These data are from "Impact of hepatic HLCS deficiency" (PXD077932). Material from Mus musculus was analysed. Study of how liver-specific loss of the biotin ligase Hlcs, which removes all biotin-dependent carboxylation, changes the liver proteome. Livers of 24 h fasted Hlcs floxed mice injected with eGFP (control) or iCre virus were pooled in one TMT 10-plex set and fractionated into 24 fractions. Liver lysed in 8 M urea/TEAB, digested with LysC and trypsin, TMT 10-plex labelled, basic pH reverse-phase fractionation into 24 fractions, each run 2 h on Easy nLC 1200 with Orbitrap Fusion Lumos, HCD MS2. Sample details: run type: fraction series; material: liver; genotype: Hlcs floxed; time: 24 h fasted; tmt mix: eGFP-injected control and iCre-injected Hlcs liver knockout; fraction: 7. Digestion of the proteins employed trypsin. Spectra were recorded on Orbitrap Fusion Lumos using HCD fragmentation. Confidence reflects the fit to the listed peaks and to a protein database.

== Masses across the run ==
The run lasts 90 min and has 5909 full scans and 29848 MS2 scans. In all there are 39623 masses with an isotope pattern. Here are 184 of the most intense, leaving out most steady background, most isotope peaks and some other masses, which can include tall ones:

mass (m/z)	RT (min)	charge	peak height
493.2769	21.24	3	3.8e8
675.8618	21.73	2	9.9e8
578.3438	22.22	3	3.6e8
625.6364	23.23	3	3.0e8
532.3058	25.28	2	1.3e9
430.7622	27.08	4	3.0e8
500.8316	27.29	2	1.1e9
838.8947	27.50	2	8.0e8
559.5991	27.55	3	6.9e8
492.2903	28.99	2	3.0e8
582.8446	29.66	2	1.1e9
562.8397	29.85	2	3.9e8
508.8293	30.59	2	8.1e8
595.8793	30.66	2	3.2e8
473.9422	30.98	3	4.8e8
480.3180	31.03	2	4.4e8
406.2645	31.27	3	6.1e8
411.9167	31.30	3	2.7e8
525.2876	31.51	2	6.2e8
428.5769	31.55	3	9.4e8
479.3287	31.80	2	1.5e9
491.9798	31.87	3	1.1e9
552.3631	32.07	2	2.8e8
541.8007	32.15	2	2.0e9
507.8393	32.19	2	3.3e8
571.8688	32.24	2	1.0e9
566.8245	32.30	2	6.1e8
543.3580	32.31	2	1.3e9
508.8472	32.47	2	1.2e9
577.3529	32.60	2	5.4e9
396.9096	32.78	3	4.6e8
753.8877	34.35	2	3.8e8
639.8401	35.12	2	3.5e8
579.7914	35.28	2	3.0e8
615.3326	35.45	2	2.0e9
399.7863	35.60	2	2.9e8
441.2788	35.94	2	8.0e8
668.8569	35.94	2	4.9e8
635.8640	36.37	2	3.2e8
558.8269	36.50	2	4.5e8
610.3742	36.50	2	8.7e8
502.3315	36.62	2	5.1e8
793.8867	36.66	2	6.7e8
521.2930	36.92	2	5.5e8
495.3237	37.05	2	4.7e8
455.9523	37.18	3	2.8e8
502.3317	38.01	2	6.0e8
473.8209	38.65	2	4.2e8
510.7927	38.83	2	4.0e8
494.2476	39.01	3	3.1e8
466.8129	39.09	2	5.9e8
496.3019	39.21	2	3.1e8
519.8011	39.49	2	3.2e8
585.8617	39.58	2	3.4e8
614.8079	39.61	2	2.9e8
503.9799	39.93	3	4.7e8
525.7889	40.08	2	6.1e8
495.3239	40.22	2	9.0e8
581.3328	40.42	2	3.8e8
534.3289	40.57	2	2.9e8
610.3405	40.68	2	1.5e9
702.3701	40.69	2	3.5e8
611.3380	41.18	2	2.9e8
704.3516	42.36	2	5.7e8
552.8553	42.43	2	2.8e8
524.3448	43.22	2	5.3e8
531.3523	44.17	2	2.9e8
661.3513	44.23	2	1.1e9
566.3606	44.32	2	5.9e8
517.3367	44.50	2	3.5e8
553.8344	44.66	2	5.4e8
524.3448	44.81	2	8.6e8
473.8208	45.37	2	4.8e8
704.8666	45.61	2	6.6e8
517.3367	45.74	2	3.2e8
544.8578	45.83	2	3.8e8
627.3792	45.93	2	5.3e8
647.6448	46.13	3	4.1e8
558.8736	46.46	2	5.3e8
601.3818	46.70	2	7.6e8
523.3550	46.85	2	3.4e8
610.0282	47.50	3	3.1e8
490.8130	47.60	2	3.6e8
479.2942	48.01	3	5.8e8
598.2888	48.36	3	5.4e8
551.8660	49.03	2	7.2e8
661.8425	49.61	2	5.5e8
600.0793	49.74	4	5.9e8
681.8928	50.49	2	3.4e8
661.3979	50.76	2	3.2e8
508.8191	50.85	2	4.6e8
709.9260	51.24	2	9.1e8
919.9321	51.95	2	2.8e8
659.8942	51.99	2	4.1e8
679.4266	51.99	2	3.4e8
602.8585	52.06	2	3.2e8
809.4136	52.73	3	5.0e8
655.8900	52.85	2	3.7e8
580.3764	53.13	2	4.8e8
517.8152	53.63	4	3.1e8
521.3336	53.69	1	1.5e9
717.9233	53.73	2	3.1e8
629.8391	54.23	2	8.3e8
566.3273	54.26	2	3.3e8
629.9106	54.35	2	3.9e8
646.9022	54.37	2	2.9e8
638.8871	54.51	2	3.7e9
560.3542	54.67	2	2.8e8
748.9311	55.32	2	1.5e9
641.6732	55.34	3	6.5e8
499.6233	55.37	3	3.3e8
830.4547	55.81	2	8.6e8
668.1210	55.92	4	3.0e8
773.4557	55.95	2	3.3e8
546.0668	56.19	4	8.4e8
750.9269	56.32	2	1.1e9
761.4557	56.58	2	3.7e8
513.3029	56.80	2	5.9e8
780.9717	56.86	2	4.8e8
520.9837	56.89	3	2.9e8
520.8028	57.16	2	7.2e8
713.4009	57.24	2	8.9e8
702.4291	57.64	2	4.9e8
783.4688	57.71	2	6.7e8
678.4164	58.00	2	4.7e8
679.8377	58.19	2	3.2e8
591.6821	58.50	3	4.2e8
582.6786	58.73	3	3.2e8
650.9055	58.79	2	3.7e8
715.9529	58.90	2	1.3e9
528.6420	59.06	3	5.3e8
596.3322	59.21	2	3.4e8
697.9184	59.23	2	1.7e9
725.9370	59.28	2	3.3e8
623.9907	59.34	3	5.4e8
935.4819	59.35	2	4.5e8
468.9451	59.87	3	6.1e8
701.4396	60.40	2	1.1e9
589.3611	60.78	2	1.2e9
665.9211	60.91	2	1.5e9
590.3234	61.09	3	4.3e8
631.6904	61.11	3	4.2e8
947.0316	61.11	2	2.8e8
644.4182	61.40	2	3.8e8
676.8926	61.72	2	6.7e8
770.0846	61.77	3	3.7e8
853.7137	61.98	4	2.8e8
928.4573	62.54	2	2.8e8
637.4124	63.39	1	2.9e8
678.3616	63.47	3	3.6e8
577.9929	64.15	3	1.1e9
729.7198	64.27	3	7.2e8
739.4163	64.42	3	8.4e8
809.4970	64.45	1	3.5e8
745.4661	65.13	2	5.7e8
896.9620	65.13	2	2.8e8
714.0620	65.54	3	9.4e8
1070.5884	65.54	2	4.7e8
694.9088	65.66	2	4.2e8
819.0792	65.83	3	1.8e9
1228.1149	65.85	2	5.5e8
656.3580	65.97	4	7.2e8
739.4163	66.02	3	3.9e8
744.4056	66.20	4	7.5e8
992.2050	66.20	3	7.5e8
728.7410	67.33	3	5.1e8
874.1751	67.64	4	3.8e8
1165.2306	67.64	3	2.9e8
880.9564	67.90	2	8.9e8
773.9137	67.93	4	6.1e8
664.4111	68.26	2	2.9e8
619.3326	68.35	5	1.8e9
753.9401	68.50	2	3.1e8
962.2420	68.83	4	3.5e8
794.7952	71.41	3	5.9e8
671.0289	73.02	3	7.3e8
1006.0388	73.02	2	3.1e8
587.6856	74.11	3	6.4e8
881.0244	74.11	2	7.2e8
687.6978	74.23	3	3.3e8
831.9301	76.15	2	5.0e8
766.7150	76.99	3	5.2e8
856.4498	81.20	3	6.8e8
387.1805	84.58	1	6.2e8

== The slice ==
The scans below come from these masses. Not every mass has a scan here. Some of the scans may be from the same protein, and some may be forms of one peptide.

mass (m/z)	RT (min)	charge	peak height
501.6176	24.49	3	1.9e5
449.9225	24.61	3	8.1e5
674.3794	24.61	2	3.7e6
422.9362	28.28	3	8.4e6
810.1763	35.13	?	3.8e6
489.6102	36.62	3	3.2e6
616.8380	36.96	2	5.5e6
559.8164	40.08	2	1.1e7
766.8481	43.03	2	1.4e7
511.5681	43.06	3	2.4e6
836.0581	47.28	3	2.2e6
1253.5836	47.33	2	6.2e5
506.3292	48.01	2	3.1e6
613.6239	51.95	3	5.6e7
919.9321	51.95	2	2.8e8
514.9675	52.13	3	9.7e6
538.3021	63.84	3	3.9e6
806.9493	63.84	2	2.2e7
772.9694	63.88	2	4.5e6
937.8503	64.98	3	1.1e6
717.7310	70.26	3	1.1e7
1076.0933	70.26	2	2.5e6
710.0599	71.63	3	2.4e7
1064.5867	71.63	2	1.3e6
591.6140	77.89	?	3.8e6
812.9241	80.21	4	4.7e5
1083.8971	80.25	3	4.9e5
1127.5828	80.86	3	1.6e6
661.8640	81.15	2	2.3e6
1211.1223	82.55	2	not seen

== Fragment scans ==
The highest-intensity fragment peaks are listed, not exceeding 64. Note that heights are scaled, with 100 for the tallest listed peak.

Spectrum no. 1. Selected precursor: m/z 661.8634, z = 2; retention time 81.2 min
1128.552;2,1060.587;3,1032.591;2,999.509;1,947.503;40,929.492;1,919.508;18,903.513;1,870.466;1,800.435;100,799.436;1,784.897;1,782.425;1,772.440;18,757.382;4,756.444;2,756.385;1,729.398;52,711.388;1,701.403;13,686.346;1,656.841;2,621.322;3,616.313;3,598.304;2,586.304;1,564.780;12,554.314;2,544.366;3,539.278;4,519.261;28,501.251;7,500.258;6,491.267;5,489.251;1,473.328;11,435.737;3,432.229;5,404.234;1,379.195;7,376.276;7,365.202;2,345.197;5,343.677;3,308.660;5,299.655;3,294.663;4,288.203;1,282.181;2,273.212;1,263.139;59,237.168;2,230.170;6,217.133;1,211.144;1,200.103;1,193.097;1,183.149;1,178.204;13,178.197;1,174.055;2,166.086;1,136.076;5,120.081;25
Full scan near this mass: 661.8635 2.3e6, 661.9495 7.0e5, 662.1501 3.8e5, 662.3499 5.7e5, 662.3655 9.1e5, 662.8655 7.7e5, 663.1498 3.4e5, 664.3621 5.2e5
Top candidate: [+229.1629]-DSSPLAFIPF (confidence 99%)
Source protein: Leukotriene-B4 omega-hydroxylase 3 (Cyp4f14, Q9EP75)
Explained peaks:
120.081,immonium F
166.086,y1
183.149,int(PL-28)
211.144,int(PL)
230.170,intact tag
263.139,y2
282.181,int(PLA)
345.197,b1
404.234,a2
432.229,b2
491.267,a3
501.251,b3-18
519.261,b3
598.304,b4-18
616.313,b4
701.403,a5
711.388,b5-18
729.398,b5
772.440,a6
782.425,b6-18
800.435,b6
919.508,a7
929.492,b7-18
947.503,b7
1032.591,a8
1060.587,b8

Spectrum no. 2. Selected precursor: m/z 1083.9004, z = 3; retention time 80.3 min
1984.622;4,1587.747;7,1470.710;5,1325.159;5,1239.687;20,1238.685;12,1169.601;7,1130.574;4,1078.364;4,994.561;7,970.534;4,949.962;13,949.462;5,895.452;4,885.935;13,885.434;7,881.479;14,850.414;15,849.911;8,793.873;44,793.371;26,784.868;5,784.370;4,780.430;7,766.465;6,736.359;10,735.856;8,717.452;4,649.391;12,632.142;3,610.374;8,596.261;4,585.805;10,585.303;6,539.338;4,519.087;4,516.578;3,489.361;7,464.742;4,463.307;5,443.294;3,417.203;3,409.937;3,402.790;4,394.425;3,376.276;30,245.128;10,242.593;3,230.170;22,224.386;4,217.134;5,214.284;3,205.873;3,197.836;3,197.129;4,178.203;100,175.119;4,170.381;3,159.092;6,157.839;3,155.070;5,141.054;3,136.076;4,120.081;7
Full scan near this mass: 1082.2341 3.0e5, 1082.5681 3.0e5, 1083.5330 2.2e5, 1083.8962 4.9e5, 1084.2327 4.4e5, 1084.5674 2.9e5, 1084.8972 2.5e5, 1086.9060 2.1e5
Top candidate: [+229.1629]-GREPEEIEWDDLAQLPFLTMC[+57.0215]IK[+229.1629] selected as M+1 (confidence 99%)
Source protein: Leukotriene-B4 omega-hydroxylase 3 (Cyp4f14, Q9EP75)
Explained peaks:
120.081,immonium F
159.092,immonium W
230.170,intact tag
376.276,y1
443.294,b2
489.361,y2
585.303,b8^2+
585.805,b8^2+ M+1
649.391,y3
735.856,b10^2+
736.359,b10^2+ M+1
780.430,y4
784.370,b11-18^2+
784.868,b11-18^2+ M+1
793.371,b11^2+
793.873,b11^2+ M+1
849.911,b12^2+
850.414,b12^2+ M+1
881.479,y5
885.434,b13^2+
885.935,b13^2+ M+1
949.462,b14^2+
949.962,b14^2+ M+1
994.561,y6
1169.601,b8
1238.685,y8
1239.687,y8 M+1
1470.710,b10

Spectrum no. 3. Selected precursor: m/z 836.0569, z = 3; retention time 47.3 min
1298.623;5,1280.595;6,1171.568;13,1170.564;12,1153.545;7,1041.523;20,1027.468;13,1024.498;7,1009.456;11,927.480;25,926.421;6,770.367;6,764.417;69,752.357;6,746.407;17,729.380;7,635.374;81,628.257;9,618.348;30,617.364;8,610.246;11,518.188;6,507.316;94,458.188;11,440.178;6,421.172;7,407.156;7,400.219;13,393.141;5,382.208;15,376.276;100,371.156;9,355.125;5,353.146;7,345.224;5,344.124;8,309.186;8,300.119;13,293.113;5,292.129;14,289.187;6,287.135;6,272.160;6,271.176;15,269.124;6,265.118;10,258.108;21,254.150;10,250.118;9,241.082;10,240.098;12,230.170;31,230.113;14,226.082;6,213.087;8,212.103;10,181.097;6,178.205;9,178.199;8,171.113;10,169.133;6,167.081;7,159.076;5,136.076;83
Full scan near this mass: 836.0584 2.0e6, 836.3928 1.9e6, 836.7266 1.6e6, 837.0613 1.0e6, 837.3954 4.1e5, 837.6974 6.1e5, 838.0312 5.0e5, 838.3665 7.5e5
Top candidate: LGTQPDSASSTYQENYEQMK[+229.1629] (confidence 99%)
Source protein: Methylcrotonoyl-CoA carboxylase beta chain, mitochondrial (Mccc2, Q3ULD5)
Explained peaks:
136.076,immonium Y
159.076,int(GT)
171.113,b2
212.103,int(TQ-18)
213.087,int(PD)
230.113,int(TQ)
230.170,intact tag
240.098,int(QE-18)
254.150,b3-18
258.108,int(QE)
265.118,int(TY)
269.124,int(GTQ-18)
272.160,b3
287.135,int(GTQ)
292.129,int(YQ)
293.113,int(YE)
300.119,int(PDS)
371.156,int(PDSA)
376.276,y1
382.208,b4-18
400.219,b4
407.156,int(ENY)
421.172,int(YQE)
458.188,int(PDSAS)
507.316,y2
617.364,y3-18
618.348,y3-17
635.374,y3
746.407,y4-18
752.357,b8-18
764.417,y4
770.367,b8
926.421,b10-18
927.480,y5
1024.498,y6-17
1027.468,b11-18
1041.523,y6
1153.545,y7-17
1170.564,y7
1171.568,y7 M+1
1298.623,y8

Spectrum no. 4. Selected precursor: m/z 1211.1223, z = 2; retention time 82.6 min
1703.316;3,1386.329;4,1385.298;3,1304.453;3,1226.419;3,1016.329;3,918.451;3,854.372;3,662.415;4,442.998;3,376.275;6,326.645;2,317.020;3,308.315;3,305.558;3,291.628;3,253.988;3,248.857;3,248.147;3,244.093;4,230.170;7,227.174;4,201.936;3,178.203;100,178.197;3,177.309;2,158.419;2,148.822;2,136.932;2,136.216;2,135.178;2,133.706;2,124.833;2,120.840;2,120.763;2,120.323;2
Top candidate: no peptide assigned

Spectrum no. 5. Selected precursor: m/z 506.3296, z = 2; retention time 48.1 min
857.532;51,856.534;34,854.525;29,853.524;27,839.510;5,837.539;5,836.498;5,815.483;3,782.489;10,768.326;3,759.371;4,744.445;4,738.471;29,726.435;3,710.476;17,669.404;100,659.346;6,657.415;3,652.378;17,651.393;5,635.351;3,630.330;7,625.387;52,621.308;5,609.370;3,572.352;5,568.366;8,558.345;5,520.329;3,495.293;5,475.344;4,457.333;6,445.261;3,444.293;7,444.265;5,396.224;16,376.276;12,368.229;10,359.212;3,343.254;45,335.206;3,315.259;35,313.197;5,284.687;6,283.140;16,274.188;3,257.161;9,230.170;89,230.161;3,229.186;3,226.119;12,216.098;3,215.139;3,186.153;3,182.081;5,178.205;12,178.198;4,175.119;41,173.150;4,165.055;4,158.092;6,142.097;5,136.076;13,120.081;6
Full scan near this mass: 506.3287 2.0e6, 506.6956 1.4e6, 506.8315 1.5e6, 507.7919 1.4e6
Top candidate: [+229.1629]-LPQGLVR (confidence 95%)
Source protein: 26S proteasome regulatory subunit 6A (Psmc3, Q3TKG4) (or a close relative)
Explained peaks:
158.092,y1-17
175.119,y1
226.119,int(PQ)
230.170,intact tag
257.161,y2-17
274.188,y2
283.140,int(PQG)
315.259,a1
335.206,y6^2+
343.254,b1
396.224,int(PQGL)
444.293,y4
495.293,int(PQGLV)
568.366,b3
572.352,y5
625.387,b4
652.378,y6-17
669.404,y6
710.476,a5
738.471,b5
837.539,b6

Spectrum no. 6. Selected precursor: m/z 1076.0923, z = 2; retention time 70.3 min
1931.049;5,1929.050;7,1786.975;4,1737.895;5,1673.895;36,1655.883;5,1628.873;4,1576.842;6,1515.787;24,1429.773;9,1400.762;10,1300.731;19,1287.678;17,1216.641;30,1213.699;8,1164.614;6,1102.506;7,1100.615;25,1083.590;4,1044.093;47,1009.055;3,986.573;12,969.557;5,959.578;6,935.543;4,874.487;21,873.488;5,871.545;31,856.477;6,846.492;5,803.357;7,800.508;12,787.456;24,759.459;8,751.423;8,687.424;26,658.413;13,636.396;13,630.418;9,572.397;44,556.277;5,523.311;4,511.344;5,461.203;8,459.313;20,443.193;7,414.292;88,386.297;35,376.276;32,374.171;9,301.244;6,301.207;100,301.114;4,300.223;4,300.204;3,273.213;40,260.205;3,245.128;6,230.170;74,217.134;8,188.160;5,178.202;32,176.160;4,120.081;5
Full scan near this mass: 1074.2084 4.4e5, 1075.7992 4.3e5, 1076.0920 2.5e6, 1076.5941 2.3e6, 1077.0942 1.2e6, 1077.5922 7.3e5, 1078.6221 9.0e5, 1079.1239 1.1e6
Top candidate: [+229.1629]-ALPFESINDAIDLM[+15.9949]K[+229.1629] (confidence 99%)
Source protein: All-trans-retinol dehydrogenase [NAD(+)] ADH4 (Adh4, Q9QYY9)
Explained peaks:
120.081,immonium F
217.134,int(PF-28)
230.170,intact tag
245.128,int(PF)
273.213,a1
301.114,int(NDA)
301.207,b1
374.171,int(PFE)
376.276,y1
386.297,a2
414.292,b2
459.313,y2-64
461.203,int(PFES)
511.344,b3
523.311,y2
572.397,y3-64
630.418,a4
636.396,y3
658.413,b4
687.424,y4-64
751.423,y4
759.459,a5
787.456,b5
800.508,y5-64
846.492,y5-18
856.477,b6-18
871.545,y6-64
874.487,b6
935.543,y6
969.557,b7-18
986.573,y7-64
1044.093,parent-64^2+
1100.615,y8-64
1164.614,y8
1213.699,y9-64
1216.641,b9
1287.678,b10
1300.731,y10-64
1400.762,b11
1429.773,y11-64
1515.787,b12
1576.842,y12-64
1628.873,b13
1673.895,y13-64
1737.895,y13
1786.975,y14-64

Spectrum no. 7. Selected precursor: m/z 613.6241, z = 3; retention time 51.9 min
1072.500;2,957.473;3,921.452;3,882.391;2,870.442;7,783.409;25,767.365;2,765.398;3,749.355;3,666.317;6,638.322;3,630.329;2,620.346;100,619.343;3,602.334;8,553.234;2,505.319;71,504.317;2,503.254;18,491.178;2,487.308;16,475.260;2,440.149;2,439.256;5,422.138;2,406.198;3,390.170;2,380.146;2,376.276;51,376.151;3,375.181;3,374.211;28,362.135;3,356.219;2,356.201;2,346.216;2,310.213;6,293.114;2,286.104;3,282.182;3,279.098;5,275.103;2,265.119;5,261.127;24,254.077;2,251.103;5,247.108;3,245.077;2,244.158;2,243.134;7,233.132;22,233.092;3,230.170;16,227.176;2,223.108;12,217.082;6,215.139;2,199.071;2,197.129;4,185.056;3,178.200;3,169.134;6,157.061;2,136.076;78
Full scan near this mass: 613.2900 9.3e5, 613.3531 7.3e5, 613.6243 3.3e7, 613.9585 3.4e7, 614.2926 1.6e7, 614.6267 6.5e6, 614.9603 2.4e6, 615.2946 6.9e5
Top candidate: M[+15.9949]LLEYTDSSYDEK[+229.1629] (confidence 99%)
Source protein: Glutathione S-transferase Mu 1 (Gstm1, P10649)
Explained peaks:
136.076,immonium Y
197.129,b2-64
199.071,int(TD-18)
215.139,int(LE-28)
217.082,int(TD)
223.108,int(SY-28)
227.176,int(LL)
230.170,intact tag
233.092,int(SY-18)
233.132,a2
243.134,int(LE)
244.158,y2-18^2+
245.077,int(DE)
247.108,int(YT-18)
251.103,int(SY)
261.127,b2
265.119,int(YT)
275.103,int(EY-18)
279.098,int(YD)
293.114,int(EY)
310.213,b3-64
346.216,a3
356.201,b3-18
356.219,int(LLE)
362.135,int(YTD-18)
374.211,b3
376.276,y1
380.146,int(YTD)
406.198,int(LEY)
439.256,b4-64
475.260,a4
487.308,y2-18
503.254,b4
505.319,y2
602.334,y3-18
620.346,y3
638.322,a5
666.317,b5
749.355,b6-18
765.398,y4-18
767.365,b6
783.409,y4
870.442,y5
882.391,b7
957.473,y6
1072.500,y7

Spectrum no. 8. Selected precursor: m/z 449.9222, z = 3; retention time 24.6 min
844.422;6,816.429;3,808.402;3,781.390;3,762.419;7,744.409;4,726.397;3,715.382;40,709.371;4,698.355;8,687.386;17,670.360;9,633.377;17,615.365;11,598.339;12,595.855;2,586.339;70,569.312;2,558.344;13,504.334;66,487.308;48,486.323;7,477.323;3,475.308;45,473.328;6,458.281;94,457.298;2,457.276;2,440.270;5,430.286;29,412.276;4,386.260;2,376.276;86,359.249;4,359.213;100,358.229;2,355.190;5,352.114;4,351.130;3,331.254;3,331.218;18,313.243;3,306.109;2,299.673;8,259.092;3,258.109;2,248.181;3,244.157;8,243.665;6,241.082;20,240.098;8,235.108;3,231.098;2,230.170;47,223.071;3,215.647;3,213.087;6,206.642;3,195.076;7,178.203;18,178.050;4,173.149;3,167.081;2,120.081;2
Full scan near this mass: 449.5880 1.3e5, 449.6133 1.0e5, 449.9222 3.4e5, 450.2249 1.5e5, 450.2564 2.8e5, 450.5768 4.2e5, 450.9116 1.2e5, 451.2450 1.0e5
Top candidate: [+229.1629]-EVQEEQK[+229.1629] (confidence 98%)
Source protein: NAD(P)H dehydrogenase [quinone] 1 (Nqo1, Q64669)
Explained peaks:
230.170,intact tag
231.098,int(EE-28)
240.098,int(QE-18)
241.082,int(EE-18)
244.157,y2-17^2+
258.109,int(QE)
259.092,int(EE)
331.218,a1
359.213,b1
359.249,y1-17
376.276,y1
430.286,a2
440.270,b2-18
458.281,b2
486.323,y2-18
487.308,y2-17
504.334,y2
558.344,a3
569.312,b3-17
586.339,b3
615.365,y3-18
633.377,y3
687.386,a4
698.355,b4-17
715.382,b4
744.409,y4-18
762.419,y4
816.429,a5
844.422,b5

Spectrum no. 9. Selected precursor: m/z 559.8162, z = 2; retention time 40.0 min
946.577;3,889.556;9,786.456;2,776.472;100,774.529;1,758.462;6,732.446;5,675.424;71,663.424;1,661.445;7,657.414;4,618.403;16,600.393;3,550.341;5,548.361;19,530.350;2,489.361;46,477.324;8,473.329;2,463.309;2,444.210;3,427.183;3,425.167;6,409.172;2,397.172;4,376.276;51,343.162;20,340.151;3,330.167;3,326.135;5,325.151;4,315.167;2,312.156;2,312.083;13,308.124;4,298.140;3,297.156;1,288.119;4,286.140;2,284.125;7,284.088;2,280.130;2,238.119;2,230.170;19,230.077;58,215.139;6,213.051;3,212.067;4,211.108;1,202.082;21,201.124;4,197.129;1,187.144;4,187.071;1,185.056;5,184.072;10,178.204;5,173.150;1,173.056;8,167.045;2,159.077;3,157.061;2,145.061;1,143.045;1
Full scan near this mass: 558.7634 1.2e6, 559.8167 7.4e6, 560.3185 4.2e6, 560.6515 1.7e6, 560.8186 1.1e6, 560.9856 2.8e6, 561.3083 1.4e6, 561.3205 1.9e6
Top candidate: NDITGELK[+229.1629] (confidence 99%)
Source protein: NAD(P)H dehydrogenase [quinone] 1 (Nqo1, Q64669)
Explained peaks:
159.077,int(TG)
187.071,int(GE)
187.144,int(IT-28)
197.129,int(IT-18)
202.082,a2
212.067,b2-18
213.051,b2-17
215.139,int(IT)
230.077,b2
230.170,intact tag
288.119,int(TGE)
312.156,int(DIT-18)
315.167,a3
325.151,b3-18
326.135,b3-17
330.167,int(DIT)
343.162,b3
376.276,y1
427.183,b4-17
444.210,b4
489.361,y2
600.393,y3-18
618.403,y3
657.414,y4-18
675.424,y4
758.462,y5-18
776.472,y5
889.556,y6

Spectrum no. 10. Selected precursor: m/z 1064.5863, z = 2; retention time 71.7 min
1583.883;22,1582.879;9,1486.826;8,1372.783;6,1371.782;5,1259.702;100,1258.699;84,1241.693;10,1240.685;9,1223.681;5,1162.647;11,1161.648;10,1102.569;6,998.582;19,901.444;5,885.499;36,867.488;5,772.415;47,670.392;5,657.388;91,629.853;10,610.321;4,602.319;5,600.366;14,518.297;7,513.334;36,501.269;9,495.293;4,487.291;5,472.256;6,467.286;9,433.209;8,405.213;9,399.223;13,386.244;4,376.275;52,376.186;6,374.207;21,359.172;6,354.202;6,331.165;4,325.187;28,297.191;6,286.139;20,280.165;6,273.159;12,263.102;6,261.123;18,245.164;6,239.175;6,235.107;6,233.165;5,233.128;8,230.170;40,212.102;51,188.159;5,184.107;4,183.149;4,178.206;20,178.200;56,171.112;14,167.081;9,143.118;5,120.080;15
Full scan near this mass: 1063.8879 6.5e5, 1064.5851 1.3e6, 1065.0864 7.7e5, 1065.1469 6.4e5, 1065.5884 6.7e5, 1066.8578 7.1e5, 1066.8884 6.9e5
Top candidate: LGLDFPNLPYLIDGSHK[+229.1629] (confidence 99%)
Source protein: Glutathione S-transferase Mu 1 (Gstm1, P10649) (or a close relative)
Explained peaks:
120.080,immonium F
143.118,a2
171.112,b2
184.107,int(PN-28)
212.102,int(PN)
230.170,intact tag
233.128,int(PY-28)
235.107,int(DF-28)
261.123,int(PY)
263.102,int(DF)
286.139,int(GLD)
325.187,int(PNL)
359.172,int(FPN)
374.207,int(LPY)
376.186,int(LDF)
376.275,y1
399.223,b4
433.209,int(GLDF)
472.256,int(FPNL)
487.291,int(LPYL)
513.334,y2
600.366,y3
602.319,int(PYLID)
629.853,y9^2+
657.388,y4
772.415,y5
867.488,y6-18
885.499,y6
998.582,y7
1161.648,y8
1162.647,y8 M+1
1240.685,y9-18
1241.693,y9-18 M+1
1258.699,y9
1259.702,y9 M+1
1371.782,y10
1372.783,y10 M+1
1582.879,y12

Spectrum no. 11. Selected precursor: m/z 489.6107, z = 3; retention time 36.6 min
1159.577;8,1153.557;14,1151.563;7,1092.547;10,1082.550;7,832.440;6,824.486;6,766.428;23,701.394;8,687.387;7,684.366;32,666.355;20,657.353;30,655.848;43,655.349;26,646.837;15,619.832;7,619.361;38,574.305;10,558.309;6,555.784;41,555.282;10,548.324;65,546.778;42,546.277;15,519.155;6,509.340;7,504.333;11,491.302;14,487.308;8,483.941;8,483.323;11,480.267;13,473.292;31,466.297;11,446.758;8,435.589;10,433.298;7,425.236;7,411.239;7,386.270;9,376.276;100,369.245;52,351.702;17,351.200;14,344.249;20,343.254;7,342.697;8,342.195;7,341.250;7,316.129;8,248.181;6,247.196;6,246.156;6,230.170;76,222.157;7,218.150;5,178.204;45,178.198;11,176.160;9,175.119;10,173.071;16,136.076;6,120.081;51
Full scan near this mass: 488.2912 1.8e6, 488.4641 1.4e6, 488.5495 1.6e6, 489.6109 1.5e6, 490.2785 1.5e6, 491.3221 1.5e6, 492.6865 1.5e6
Top candidate: [+229.1629]-RPW[+31.9898]FAGDK[+229.1629] (confidence 90%)
Source protein: Glutathione S-transferase Mu 1 (Gstm1, P10649) (or a close relative)
Explained peaks:
120.081,immonium F
230.170,intact tag
246.156,y2^2+
342.195,b3-18^2+
351.200,b3^2+
376.276,y1
386.270,b1
466.297,b2-17
473.292,y2-18
483.323,b2
491.302,y2
546.277,b7^2+
548.324,y3
619.361,y4
684.366,b3-17
701.394,b3
766.428,y5

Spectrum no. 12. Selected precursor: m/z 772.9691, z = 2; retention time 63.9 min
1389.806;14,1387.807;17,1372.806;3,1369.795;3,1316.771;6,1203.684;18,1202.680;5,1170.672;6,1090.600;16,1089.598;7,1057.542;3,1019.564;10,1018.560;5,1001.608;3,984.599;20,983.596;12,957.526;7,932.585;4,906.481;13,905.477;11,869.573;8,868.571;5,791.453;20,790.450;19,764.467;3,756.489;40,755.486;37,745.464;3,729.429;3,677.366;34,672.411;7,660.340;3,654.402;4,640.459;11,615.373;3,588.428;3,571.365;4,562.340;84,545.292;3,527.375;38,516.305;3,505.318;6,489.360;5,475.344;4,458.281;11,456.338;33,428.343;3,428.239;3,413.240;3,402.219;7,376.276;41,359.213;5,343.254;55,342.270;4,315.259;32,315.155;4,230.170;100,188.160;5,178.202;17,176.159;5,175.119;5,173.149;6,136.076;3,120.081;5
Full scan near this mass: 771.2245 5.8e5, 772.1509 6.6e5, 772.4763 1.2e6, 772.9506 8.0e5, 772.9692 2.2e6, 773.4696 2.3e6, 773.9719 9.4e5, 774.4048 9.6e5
Top candidate: [+229.1629]-IIAIDIN[+0.9840]GEK[+229.1629] (confidence 99%)
Source protein: All-trans-retinol dehydrogenase [NAD(+)] ADH4 (Adh4, Q9QYY9)
Explained peaks:
230.170,intact tag
315.259,a1
343.254,b1
376.276,y1
413.240,int(IAID)
428.343,a2
456.338,b2
505.318,y2
527.375,b3
562.340,y3
640.459,b4
660.340,y4-17
677.366,y4
755.486,b5
790.450,y5
868.571,b6
905.477,y6
983.596,b7
1018.560,y7
1089.598,y8
1202.680,y9

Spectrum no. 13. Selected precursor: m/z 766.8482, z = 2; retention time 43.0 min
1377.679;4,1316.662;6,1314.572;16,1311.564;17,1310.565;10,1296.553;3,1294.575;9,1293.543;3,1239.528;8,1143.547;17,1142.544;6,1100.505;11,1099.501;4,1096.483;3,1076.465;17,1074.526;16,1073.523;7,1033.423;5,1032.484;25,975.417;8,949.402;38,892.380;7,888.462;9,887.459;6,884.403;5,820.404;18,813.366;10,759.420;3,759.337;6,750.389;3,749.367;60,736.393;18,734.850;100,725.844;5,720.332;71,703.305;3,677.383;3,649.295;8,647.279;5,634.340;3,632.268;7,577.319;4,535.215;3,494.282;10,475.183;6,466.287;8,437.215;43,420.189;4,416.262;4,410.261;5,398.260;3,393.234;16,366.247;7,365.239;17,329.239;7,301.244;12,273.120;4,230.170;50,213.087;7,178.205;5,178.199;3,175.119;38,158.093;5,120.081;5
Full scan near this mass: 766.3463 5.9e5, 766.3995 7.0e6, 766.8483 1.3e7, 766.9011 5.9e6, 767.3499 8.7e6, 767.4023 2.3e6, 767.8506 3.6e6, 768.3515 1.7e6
Top candidate: [+229.1629]-YTM[+15.9949]GDAPDFDR (confidence 99%)
Source protein: Glutathione S-transferase Mu 1 (Gstm1, P10649)
Explained peaks:
120.081,immonium F
158.093,y1-17
175.119,y1
230.170,intact tag
273.120,y2-17
365.239,a1
393.234,b1
420.189,y3-17
437.215,y3
466.287,a2
475.183,int(PDFD)
494.282,b2
535.215,y4-17
577.319,b3-64
632.268,y5-17
634.340,b4-64
649.295,y5
703.305,y6-17
720.332,y6
734.850,parent-64^2+
749.367,b5-64
813.366,b5
820.404,b6-64
884.403,b6
892.380,y8
975.417,y9-64
1032.484,b8-64
1076.465,y10-64
1096.483,b8
1294.575,b10-64

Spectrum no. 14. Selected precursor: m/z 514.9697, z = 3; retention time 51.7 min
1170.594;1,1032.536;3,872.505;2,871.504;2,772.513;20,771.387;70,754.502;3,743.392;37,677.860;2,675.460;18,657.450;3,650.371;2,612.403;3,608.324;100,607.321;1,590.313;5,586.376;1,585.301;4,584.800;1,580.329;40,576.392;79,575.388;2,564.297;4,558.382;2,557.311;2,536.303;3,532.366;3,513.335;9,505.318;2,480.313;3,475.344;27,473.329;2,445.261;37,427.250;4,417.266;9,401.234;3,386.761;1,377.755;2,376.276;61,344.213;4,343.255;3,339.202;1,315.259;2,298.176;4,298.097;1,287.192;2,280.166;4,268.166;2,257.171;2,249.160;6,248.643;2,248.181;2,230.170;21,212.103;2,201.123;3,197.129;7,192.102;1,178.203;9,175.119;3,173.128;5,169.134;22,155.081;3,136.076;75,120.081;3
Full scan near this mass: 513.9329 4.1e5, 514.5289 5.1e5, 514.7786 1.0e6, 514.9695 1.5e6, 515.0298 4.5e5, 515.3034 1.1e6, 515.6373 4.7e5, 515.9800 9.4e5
Top candidate: [+229.1629]-GGTYYPVTVK[+229.1629] (confidence 99%)
Source protein: Methylcrotonoyl-CoA carboxylase beta chain, mitochondrial (Mccc2, Q3ULD5)
Explained peaks:
136.076,immonium Y
169.134,int(PV-28)
173.128,int(VT-28)
197.129,int(PV)
201.123,int(VT)
230.170,intact tag
280.166,int(PVT-18)
287.192,b1
298.176,int(PVT)
344.213,b2
376.276,y1
377.755,y5-18^2+
386.761,y5^2+
417.266,a3
427.250,b3-18
445.261,b3
475.344,y2
558.382,y3-18
576.392,y3
580.329,a4
590.313,b4-18
608.324,b4
657.450,y4-18
675.460,y4
743.392,a5
754.502,y5-18
771.387,b5
772.513,y5

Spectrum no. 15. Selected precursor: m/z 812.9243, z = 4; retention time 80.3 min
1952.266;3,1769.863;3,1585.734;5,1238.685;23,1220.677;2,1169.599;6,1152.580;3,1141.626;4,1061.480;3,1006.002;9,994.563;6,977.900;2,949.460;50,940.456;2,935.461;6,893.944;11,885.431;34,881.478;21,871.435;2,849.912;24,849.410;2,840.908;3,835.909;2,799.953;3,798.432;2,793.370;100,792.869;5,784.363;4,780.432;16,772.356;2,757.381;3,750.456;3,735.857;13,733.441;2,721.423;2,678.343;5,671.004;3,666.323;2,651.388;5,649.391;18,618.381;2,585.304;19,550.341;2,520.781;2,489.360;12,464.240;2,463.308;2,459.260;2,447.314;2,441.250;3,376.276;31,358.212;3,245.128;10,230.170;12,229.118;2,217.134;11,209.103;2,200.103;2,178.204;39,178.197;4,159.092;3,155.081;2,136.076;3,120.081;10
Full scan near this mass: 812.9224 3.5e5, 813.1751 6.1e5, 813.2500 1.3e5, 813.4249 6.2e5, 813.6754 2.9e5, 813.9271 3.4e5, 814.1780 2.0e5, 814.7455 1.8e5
Top candidate: [+229.1629]-GREPEEIEWDDLAQLPFLTMC[+57.0215]IK[+229.1629] (confidence 99%)
Source protein: Leukotriene-B4 omega-hydroxylase 3 (Cyp4f14, Q9EP75)
Explained peaks:
120.081,immonium F
159.092,immonium W
200.103,int(AQ)
217.134,int(PF-28)
229.118,int(DL)
230.170,intact tag
245.128,int(PF)
358.212,int(LPF)
376.276,y1
459.260,int(PFLT)
464.240,b6^2+
489.360,y2
520.781,b7^2+
585.304,b8^2+
649.391,y3
678.343,b9^2+
735.857,b10^2+
780.432,y4
784.363,b11-18^2+
793.370,b11^2+
798.432,b5
840.908,b12-18^2+
849.912,b12^2+
881.478,y5
885.431,b13^2+
940.456,b14-18^2+
949.460,b14^2+
994.563,y6
1006.002,b15^2+
1141.626,y7
1152.580,b8-17
1169.599,b8
1220.677,y8-18
1238.685,y8
1585.734,b11
1769.863,b13

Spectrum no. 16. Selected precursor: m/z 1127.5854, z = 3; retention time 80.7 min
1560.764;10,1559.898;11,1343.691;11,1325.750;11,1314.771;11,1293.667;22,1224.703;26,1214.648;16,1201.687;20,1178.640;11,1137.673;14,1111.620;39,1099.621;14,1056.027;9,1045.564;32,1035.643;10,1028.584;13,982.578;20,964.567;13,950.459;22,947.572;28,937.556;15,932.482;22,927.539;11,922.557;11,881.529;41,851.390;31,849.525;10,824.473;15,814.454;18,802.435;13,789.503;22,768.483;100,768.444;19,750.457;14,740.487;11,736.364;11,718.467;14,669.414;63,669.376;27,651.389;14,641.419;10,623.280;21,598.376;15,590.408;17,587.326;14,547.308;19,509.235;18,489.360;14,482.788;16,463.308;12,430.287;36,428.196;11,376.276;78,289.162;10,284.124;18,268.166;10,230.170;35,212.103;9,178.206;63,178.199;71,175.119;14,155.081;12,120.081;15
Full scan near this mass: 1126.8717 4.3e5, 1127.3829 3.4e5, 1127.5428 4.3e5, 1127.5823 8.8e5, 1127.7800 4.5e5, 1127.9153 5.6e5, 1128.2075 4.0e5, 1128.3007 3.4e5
Top candidate: [+229.1629]-PVQDVITELTAGGVDYSLDC[+57.0215]AGTAQTLK[+229.1629] (confidence 90%)
Source protein: All-trans-retinol dehydrogenase [NAD(+)] ADH4 (Adh4, Q9QYY9)
Explained peaks:
230.170,intact tag
376.276,y1
489.360,y2
590.408,y3
669.376,b4
718.467,y4
768.444,b5
789.503,y5
881.529,b6
947.572,y7
964.567,b7-18
982.578,b7
1111.620,b8
1178.640,y9
1224.703,b9
1293.667,y10
1325.750,b10

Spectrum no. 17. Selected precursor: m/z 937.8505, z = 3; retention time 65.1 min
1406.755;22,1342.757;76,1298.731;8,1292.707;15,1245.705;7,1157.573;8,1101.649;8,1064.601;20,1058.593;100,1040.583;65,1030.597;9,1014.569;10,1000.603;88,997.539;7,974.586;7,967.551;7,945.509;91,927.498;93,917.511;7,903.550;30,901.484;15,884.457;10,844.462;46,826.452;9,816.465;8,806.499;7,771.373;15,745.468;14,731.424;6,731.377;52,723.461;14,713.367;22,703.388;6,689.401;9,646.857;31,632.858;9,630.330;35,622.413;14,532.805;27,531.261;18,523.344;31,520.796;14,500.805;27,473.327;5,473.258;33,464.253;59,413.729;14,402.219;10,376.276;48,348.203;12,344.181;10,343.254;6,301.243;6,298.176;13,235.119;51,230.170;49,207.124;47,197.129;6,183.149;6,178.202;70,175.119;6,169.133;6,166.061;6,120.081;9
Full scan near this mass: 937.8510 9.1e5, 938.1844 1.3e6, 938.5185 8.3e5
Top candidate: [+229.1629]-GDEVTITLPHIPGSTPPM[+15.9949]TVFK[+229.1629] (confidence 99%)
Source protein: ELL-associated factor 1 (Eaf1, Q9D4C5)
Explained peaks:
120.081,immonium F
207.124,int(PH-28)
230.170,intact tag
235.119,int(PH)
348.203,int(LPH)
376.276,y1
402.219,b2
500.805,y7-64^2+
523.344,y2
531.261,b3
532.805,y7^2+
622.413,y3
630.330,b4
646.857,b10^2+
713.367,b5-18
723.461,y4
731.377,b5
806.499,y5-64
816.465,a6
826.452,b6-18
844.462,b6
903.550,y6-64
917.511,a7
927.498,b7-18
945.509,b7
967.551,y6
1000.603,y7-64
1030.597,a8
1040.583,b8-18
1058.593,b8
1064.601,y7
1101.649,y8-64
1245.705,y10-64
1292.707,b10
1342.757,y11-64
1406.755,y11

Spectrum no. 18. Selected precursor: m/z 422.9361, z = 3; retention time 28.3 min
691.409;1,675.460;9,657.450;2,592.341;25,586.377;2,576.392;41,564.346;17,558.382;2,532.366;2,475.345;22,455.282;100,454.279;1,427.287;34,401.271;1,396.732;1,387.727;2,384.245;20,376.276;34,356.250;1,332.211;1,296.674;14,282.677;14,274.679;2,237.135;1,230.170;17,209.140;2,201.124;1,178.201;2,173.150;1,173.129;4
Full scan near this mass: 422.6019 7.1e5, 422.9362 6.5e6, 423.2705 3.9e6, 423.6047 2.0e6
Top candidate: [+229.1629]-PGAHVTVK[+229.1629] (confidence 99%)
Source protein: Heterogeneous nuclear ribonucleoproteins A2/B1 (Hnrnpa2b1, O88569)
Explained peaks:
173.129,int(VT-28)
201.124,int(VT)
209.140,int(HV-28)
230.170,intact tag
237.135,int(HV)
296.674,b4^2+
356.250,a2
376.276,y1
384.245,b2
387.727,b6-18^2+
396.732,b6^2+
427.287,a3
455.282,b3
475.345,y2
558.382,y3-18
564.346,a4
576.392,y3
592.341,b4
657.450,y4-18
675.460,y4
691.409,b5

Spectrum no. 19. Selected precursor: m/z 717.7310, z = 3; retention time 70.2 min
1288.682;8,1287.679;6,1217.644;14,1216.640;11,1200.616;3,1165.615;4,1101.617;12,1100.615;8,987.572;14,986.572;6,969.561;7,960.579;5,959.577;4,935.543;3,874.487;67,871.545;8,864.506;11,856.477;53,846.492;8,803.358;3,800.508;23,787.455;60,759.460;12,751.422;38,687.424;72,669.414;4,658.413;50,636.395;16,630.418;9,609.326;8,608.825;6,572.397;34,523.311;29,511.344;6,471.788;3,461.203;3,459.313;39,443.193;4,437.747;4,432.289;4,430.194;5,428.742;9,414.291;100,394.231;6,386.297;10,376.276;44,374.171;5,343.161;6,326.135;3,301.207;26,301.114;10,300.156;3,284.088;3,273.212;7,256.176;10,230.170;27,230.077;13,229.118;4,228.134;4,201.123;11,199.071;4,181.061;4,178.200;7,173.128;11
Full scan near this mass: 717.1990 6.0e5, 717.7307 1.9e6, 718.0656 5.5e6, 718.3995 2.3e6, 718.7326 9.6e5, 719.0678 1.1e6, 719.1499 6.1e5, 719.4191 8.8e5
The same neutral mass as scan 6, at another charge and at about the same time. Shared peaks include scan 6's b6, b9, b10, y1, y2, y3, y4 and y6.
Top candidate: [+229.1629]-ALPFESINDAIDLM[+15.9949]K[+229.1629] (confidence 99%)
Source protein: All-trans-retinol dehydrogenase [NAD(+)] ADH4 (Adh4, Q9QYY9)
Explained peaks:
173.128,int(SI-28)
201.123,int(SI)
228.134,int(IN)
229.118,int(ID)
230.077,int(ND)
230.170,intact tag
273.212,a1
300.156,int(DAI)
301.114,int(NDA)
301.207,b1
343.161,int(IND)
374.171,int(PFE)
376.276,y1
386.297,a2
414.291,b2
430.194,int(SIND)
459.313,y2-64
461.203,int(PFES)
511.344,b3
523.311,y2
572.397,y3-64
630.418,a4
636.395,y3
658.413,b4
687.424,y4-64
751.422,y4
759.460,a5
787.455,b5
800.508,y5-64
846.492,y5-18
856.477,b6-18
864.506,y5
871.545,y6-64
874.487,b6
935.543,y6
959.577,a7
969.561,b7-18
986.572,y7-64
987.572,b7
1100.615,y8-64
1101.617,b8
1216.640,b9
1217.644,b9 M+1
1287.679,b10
1288.682,b10 M+1

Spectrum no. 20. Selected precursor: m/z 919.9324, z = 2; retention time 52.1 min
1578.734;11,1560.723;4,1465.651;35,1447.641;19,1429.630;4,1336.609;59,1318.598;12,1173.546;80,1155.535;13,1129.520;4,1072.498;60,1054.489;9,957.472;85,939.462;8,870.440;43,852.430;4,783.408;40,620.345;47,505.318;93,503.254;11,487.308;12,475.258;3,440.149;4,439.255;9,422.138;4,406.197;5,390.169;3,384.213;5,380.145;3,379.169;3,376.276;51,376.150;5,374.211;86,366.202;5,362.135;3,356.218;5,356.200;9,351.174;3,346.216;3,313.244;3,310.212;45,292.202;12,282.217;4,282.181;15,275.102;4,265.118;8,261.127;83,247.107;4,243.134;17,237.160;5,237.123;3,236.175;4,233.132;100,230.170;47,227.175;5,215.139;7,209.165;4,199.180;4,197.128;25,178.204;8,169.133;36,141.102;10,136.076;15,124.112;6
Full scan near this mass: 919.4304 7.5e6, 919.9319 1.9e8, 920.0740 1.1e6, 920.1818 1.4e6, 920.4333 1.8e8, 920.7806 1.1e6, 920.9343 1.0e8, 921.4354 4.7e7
Same neutral mass as scan 7, at another charge and at about the same time. Shared peaks include scan 7's b4, y1, y2, y3, y4, y5, y6 and y7.
Top candidate: M[+15.9949]LLEYTDSSYDEK[+229.1629] (confidence 99%)
Source protein: Glutathione S-transferase Mu 1 (Gstm1, P10649)
Explained peaks:
136.076,immonium Y
197.128,b2-64
199.180,int(LL-28)
215.139,int(LE-28)
227.175,int(LL)
230.170,intact tag
233.132,a2
237.123,int(YT-28)
243.134,int(LE)
247.107,int(YT-18)
261.127,b2
265.118,int(YT)
310.212,b3-64
346.216,a3
356.200,b3-18
356.218,int(LLE)
362.135,int(YTD-18)
374.211,b3
376.276,y1
380.145,int(YTD)
406.197,int(LEY)
439.255,b4-64
475.258,a4
487.308,y2-18
503.254,b4
505.318,y2
620.345,y3
783.408,y4
852.430,y5-18
870.440,y5
939.462,y6-18
957.472,y6
1054.489,y7-18
1072.498,y7
1155.535,y8-18
1173.546,y8
1318.598,y9-18
1336.609,y9
1447.641,y10-18
1465.651,y10
1560.723,y11-18
1578.734,y11

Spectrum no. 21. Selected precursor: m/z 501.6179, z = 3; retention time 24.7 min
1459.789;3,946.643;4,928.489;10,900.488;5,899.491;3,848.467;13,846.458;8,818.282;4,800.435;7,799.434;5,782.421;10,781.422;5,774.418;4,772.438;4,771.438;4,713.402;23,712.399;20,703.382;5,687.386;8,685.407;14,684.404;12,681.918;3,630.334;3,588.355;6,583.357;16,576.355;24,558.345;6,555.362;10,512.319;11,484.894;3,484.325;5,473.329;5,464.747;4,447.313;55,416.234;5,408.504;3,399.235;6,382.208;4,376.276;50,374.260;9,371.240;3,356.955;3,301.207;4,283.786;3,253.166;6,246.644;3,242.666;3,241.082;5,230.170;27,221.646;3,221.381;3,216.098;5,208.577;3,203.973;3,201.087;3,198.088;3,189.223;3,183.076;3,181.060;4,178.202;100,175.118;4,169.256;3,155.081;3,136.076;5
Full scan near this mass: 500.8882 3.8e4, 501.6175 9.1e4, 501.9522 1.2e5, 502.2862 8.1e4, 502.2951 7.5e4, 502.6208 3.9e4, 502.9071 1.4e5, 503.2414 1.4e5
Top candidate: LREIAESQEAK[+229.1629] (confidence 99%)
Source protein: Apoptosis-stimulating of p53 protein 2 (Tp53bp2, Q8CG79)
Explained peaks:
230.170,intact tag
253.166,b2-17
371.240,a3
376.276,y1
382.208,b3-17
399.235,b3
447.313,y2
484.325,a4
512.319,b4
555.362,a5
558.345,y3-18
576.355,y3
583.357,b5
684.404,a6
687.386,y4-17
712.399,b6
771.438,a7
774.418,y5-17
781.422,b7-18
799.434,b7

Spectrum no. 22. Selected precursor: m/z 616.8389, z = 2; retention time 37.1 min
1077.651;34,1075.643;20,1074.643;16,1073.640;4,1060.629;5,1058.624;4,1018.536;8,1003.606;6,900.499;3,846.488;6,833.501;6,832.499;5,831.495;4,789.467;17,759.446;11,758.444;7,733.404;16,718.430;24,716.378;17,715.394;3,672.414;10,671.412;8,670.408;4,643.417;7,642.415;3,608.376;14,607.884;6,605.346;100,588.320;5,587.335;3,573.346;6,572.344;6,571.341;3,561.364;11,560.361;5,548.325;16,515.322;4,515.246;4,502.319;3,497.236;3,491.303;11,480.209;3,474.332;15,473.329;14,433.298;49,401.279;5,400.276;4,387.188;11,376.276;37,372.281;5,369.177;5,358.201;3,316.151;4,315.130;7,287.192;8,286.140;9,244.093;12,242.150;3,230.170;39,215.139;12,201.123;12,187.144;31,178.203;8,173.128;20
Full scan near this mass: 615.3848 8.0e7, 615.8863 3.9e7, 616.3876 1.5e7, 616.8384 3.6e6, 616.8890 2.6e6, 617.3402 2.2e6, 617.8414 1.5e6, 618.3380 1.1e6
Top candidate: SLDQAINDK[+229.1629] (confidence 99%)
Source protein: Structural maintenance of chromosomes protein 3 (Smc3, Q9CW03)
Explained peaks:
173.128,a2
201.123,b2
230.170,intact tag
315.130,int(DQA)
316.151,b3
376.276,y1
491.303,y2
497.236,b5-18
515.246,b5
587.335,y3-18
588.320,y3-17
605.346,y3
718.430,y4
789.467,y5
900.499,y6-17

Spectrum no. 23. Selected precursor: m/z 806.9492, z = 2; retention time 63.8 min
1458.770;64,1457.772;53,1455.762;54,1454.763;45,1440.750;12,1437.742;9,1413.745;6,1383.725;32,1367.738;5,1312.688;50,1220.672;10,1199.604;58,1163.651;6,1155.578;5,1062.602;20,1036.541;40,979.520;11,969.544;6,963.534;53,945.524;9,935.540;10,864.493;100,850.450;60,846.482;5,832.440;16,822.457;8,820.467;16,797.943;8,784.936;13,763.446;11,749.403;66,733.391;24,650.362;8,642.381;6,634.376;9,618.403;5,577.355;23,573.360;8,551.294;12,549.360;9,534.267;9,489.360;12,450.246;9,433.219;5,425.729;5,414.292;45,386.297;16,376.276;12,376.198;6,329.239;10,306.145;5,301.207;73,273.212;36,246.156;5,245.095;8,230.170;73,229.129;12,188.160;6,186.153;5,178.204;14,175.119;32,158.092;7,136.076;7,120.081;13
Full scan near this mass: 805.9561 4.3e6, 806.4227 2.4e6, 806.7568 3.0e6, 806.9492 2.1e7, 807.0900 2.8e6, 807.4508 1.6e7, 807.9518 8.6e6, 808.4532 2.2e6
Top candidate: [+229.1629]-ALYGDTLVTGFAR (confidence 99%)
Source protein: Methylcrotonoyl-CoA carboxylase beta chain, mitochondrial (Mccc2, Q3ULD5)
Explained peaks:
120.081,immonium F
136.076,immonium Y
158.092,y1-17
175.119,y1
229.129,y2-17
230.170,intact tag
246.156,y2
273.212,a1
301.207,b1
306.145,int(TGF)
376.198,y3-17
386.297,a2
414.292,b2
433.219,y4-17
450.246,y4
534.267,y5-17
549.360,a3
551.294,y5
577.355,b3
634.376,b4
650.362,y6
749.403,b5
763.446,y7
797.943,parent-18^2+
822.457,a6
832.440,b6-18
846.482,y8-18
850.450,b6
864.493,y8
935.540,a7
945.524,b7-18
963.534,b7
979.520,y9
1036.541,y10
1062.602,b8
1163.651,b9
1199.604,y11
1220.672,b10
1312.688,y12
1367.738,b11

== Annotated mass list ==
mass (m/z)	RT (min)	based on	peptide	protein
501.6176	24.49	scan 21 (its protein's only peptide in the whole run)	LREIAESQEAK[+229.1629]	Tp53bp2 (rests on one peptide)
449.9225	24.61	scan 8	[+229.1629]-EVQEEQK[+229.1629]	Nqo1
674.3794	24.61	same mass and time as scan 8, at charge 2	[+229.1629]-EVQEEQK[+229.1629]	Nqo1
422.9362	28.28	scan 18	[+229.1629]-PGAHVTVK[+229.1629]	Hnrnpa2b1
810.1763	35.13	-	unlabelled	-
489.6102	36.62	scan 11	[+229.1629]-RPW[+31.9898]FAGDK[+229.1629]	Gstm1 (or a close relative)
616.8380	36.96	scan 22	SLDQAINDK[+229.1629]	Smc3
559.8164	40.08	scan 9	NDITGELK[+229.1629]	Nqo1
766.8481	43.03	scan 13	[+229.1629]-YTM[+15.9949]GDAPDFDR	Gstm1
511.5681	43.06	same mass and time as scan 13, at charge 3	[+229.1629]-YTM[+15.9949]GDAPDFDR	Gstm1
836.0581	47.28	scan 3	LGTQPDSASSTYQENYEQMK[+229.1629]	Mccc2
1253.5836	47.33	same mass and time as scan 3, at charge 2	LGTQPDSASSTYQENYEQMK[+229.1629]	Mccc2
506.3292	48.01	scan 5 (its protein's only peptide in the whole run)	[+229.1629]-LPQGLVR	Psmc3 (or a close relative) (rests on one peptide)
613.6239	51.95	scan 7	M[+15.9949]LLEYTDSSYDEK[+229.1629]	Gstm1
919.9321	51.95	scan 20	M[+15.9949]LLEYTDSSYDEK[+229.1629]	Gstm1
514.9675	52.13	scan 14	[+229.1629]-GGTYYPVTVK[+229.1629]	Mccc2
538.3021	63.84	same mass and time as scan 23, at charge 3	[+229.1629]-ALYGDTLVTGFAR	Mccc2
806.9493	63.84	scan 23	[+229.1629]-ALYGDTLVTGFAR	Mccc2
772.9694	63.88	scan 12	[+229.1629]-IIAIDIN[+0.9840]GEK[+229.1629]	Adh4
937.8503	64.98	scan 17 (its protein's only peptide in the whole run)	[+229.1629]-GDEVTITLPHIPGSTPPM[+15.9949]TVFK[+229.1629]	Eaf1 (rests on one peptide)
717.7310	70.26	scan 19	[+229.1629]-ALPFESINDAIDLM[+15.9949]K[+229.1629]	Adh4
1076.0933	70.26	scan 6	[+229.1629]-ALPFESINDAIDLM[+15.9949]K[+229.1629]	Adh4
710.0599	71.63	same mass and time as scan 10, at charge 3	LGLDFPNLPYLIDGSHK[+229.1629]	Gstm1 (or a close relative)
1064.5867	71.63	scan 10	LGLDFPNLPYLIDGSHK[+229.1629]	Gstm1 (or a close relative)
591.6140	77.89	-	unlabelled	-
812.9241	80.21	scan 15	[+229.1629]-GREPEEIEWDDLAQLPFLTMC[+57.0215]IK[+229.1629]	Cyp4f14
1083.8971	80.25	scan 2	[+229.1629]-GREPEEIEWDDLAQLPFLTMC[+57.0215]IK[+229.1629] selected as M+1	Cyp4f14
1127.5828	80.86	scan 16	[+229.1629]-PVQDVITELTAGGVDYSLDC[+57.0215]AGTAQTLK[+229.1629]	Adh4
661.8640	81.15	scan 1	[+229.1629]-DSSPLAFIPF	Cyp4f14
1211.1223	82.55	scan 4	unlabelled	-

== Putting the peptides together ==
- Scans 1, 2 and 15: 2 peptides of Leukotriene-B4 omega-hydroxylase 3 (Cyp4f14, Q9EP75). These scans cover residues 364-386 and 452-461 of its 524 residues.
- Scans 3, 14 and 23: 3 peptides of Methylcrotonoyl-CoA carboxylase beta chain, mitochondrial (Mccc2, Q3ULD5). These scans cover residues 31-50, 142-151 and 349-361 of its 563 residues.
- Scans 6, 12, 16 and 19: 3 peptides of All-trans-retinol dehydrogenase [NAD(+)] ADH4 (Adh4, Q9QYY9). These scans cover residues 224-233, 254-281 and 352-366 of its 377 residues.
- Scans 7, 10, 11, 13 and 20: 4 peptides of Glutathione S-transferase Mu 1 (Gstm1, P10649). These scans cover residues 19-31, 33-43, 53-69 and 145-152 of its 218 residues. 2 of the peptides could also come from a close relative.
- Scans 8 and 9: 2 peptides of NAD(P)H dehydrogenase [quinone] 1 (Nqo1, Q64669). These scans cover residues 54-61 and 242-248 of its 274 residues.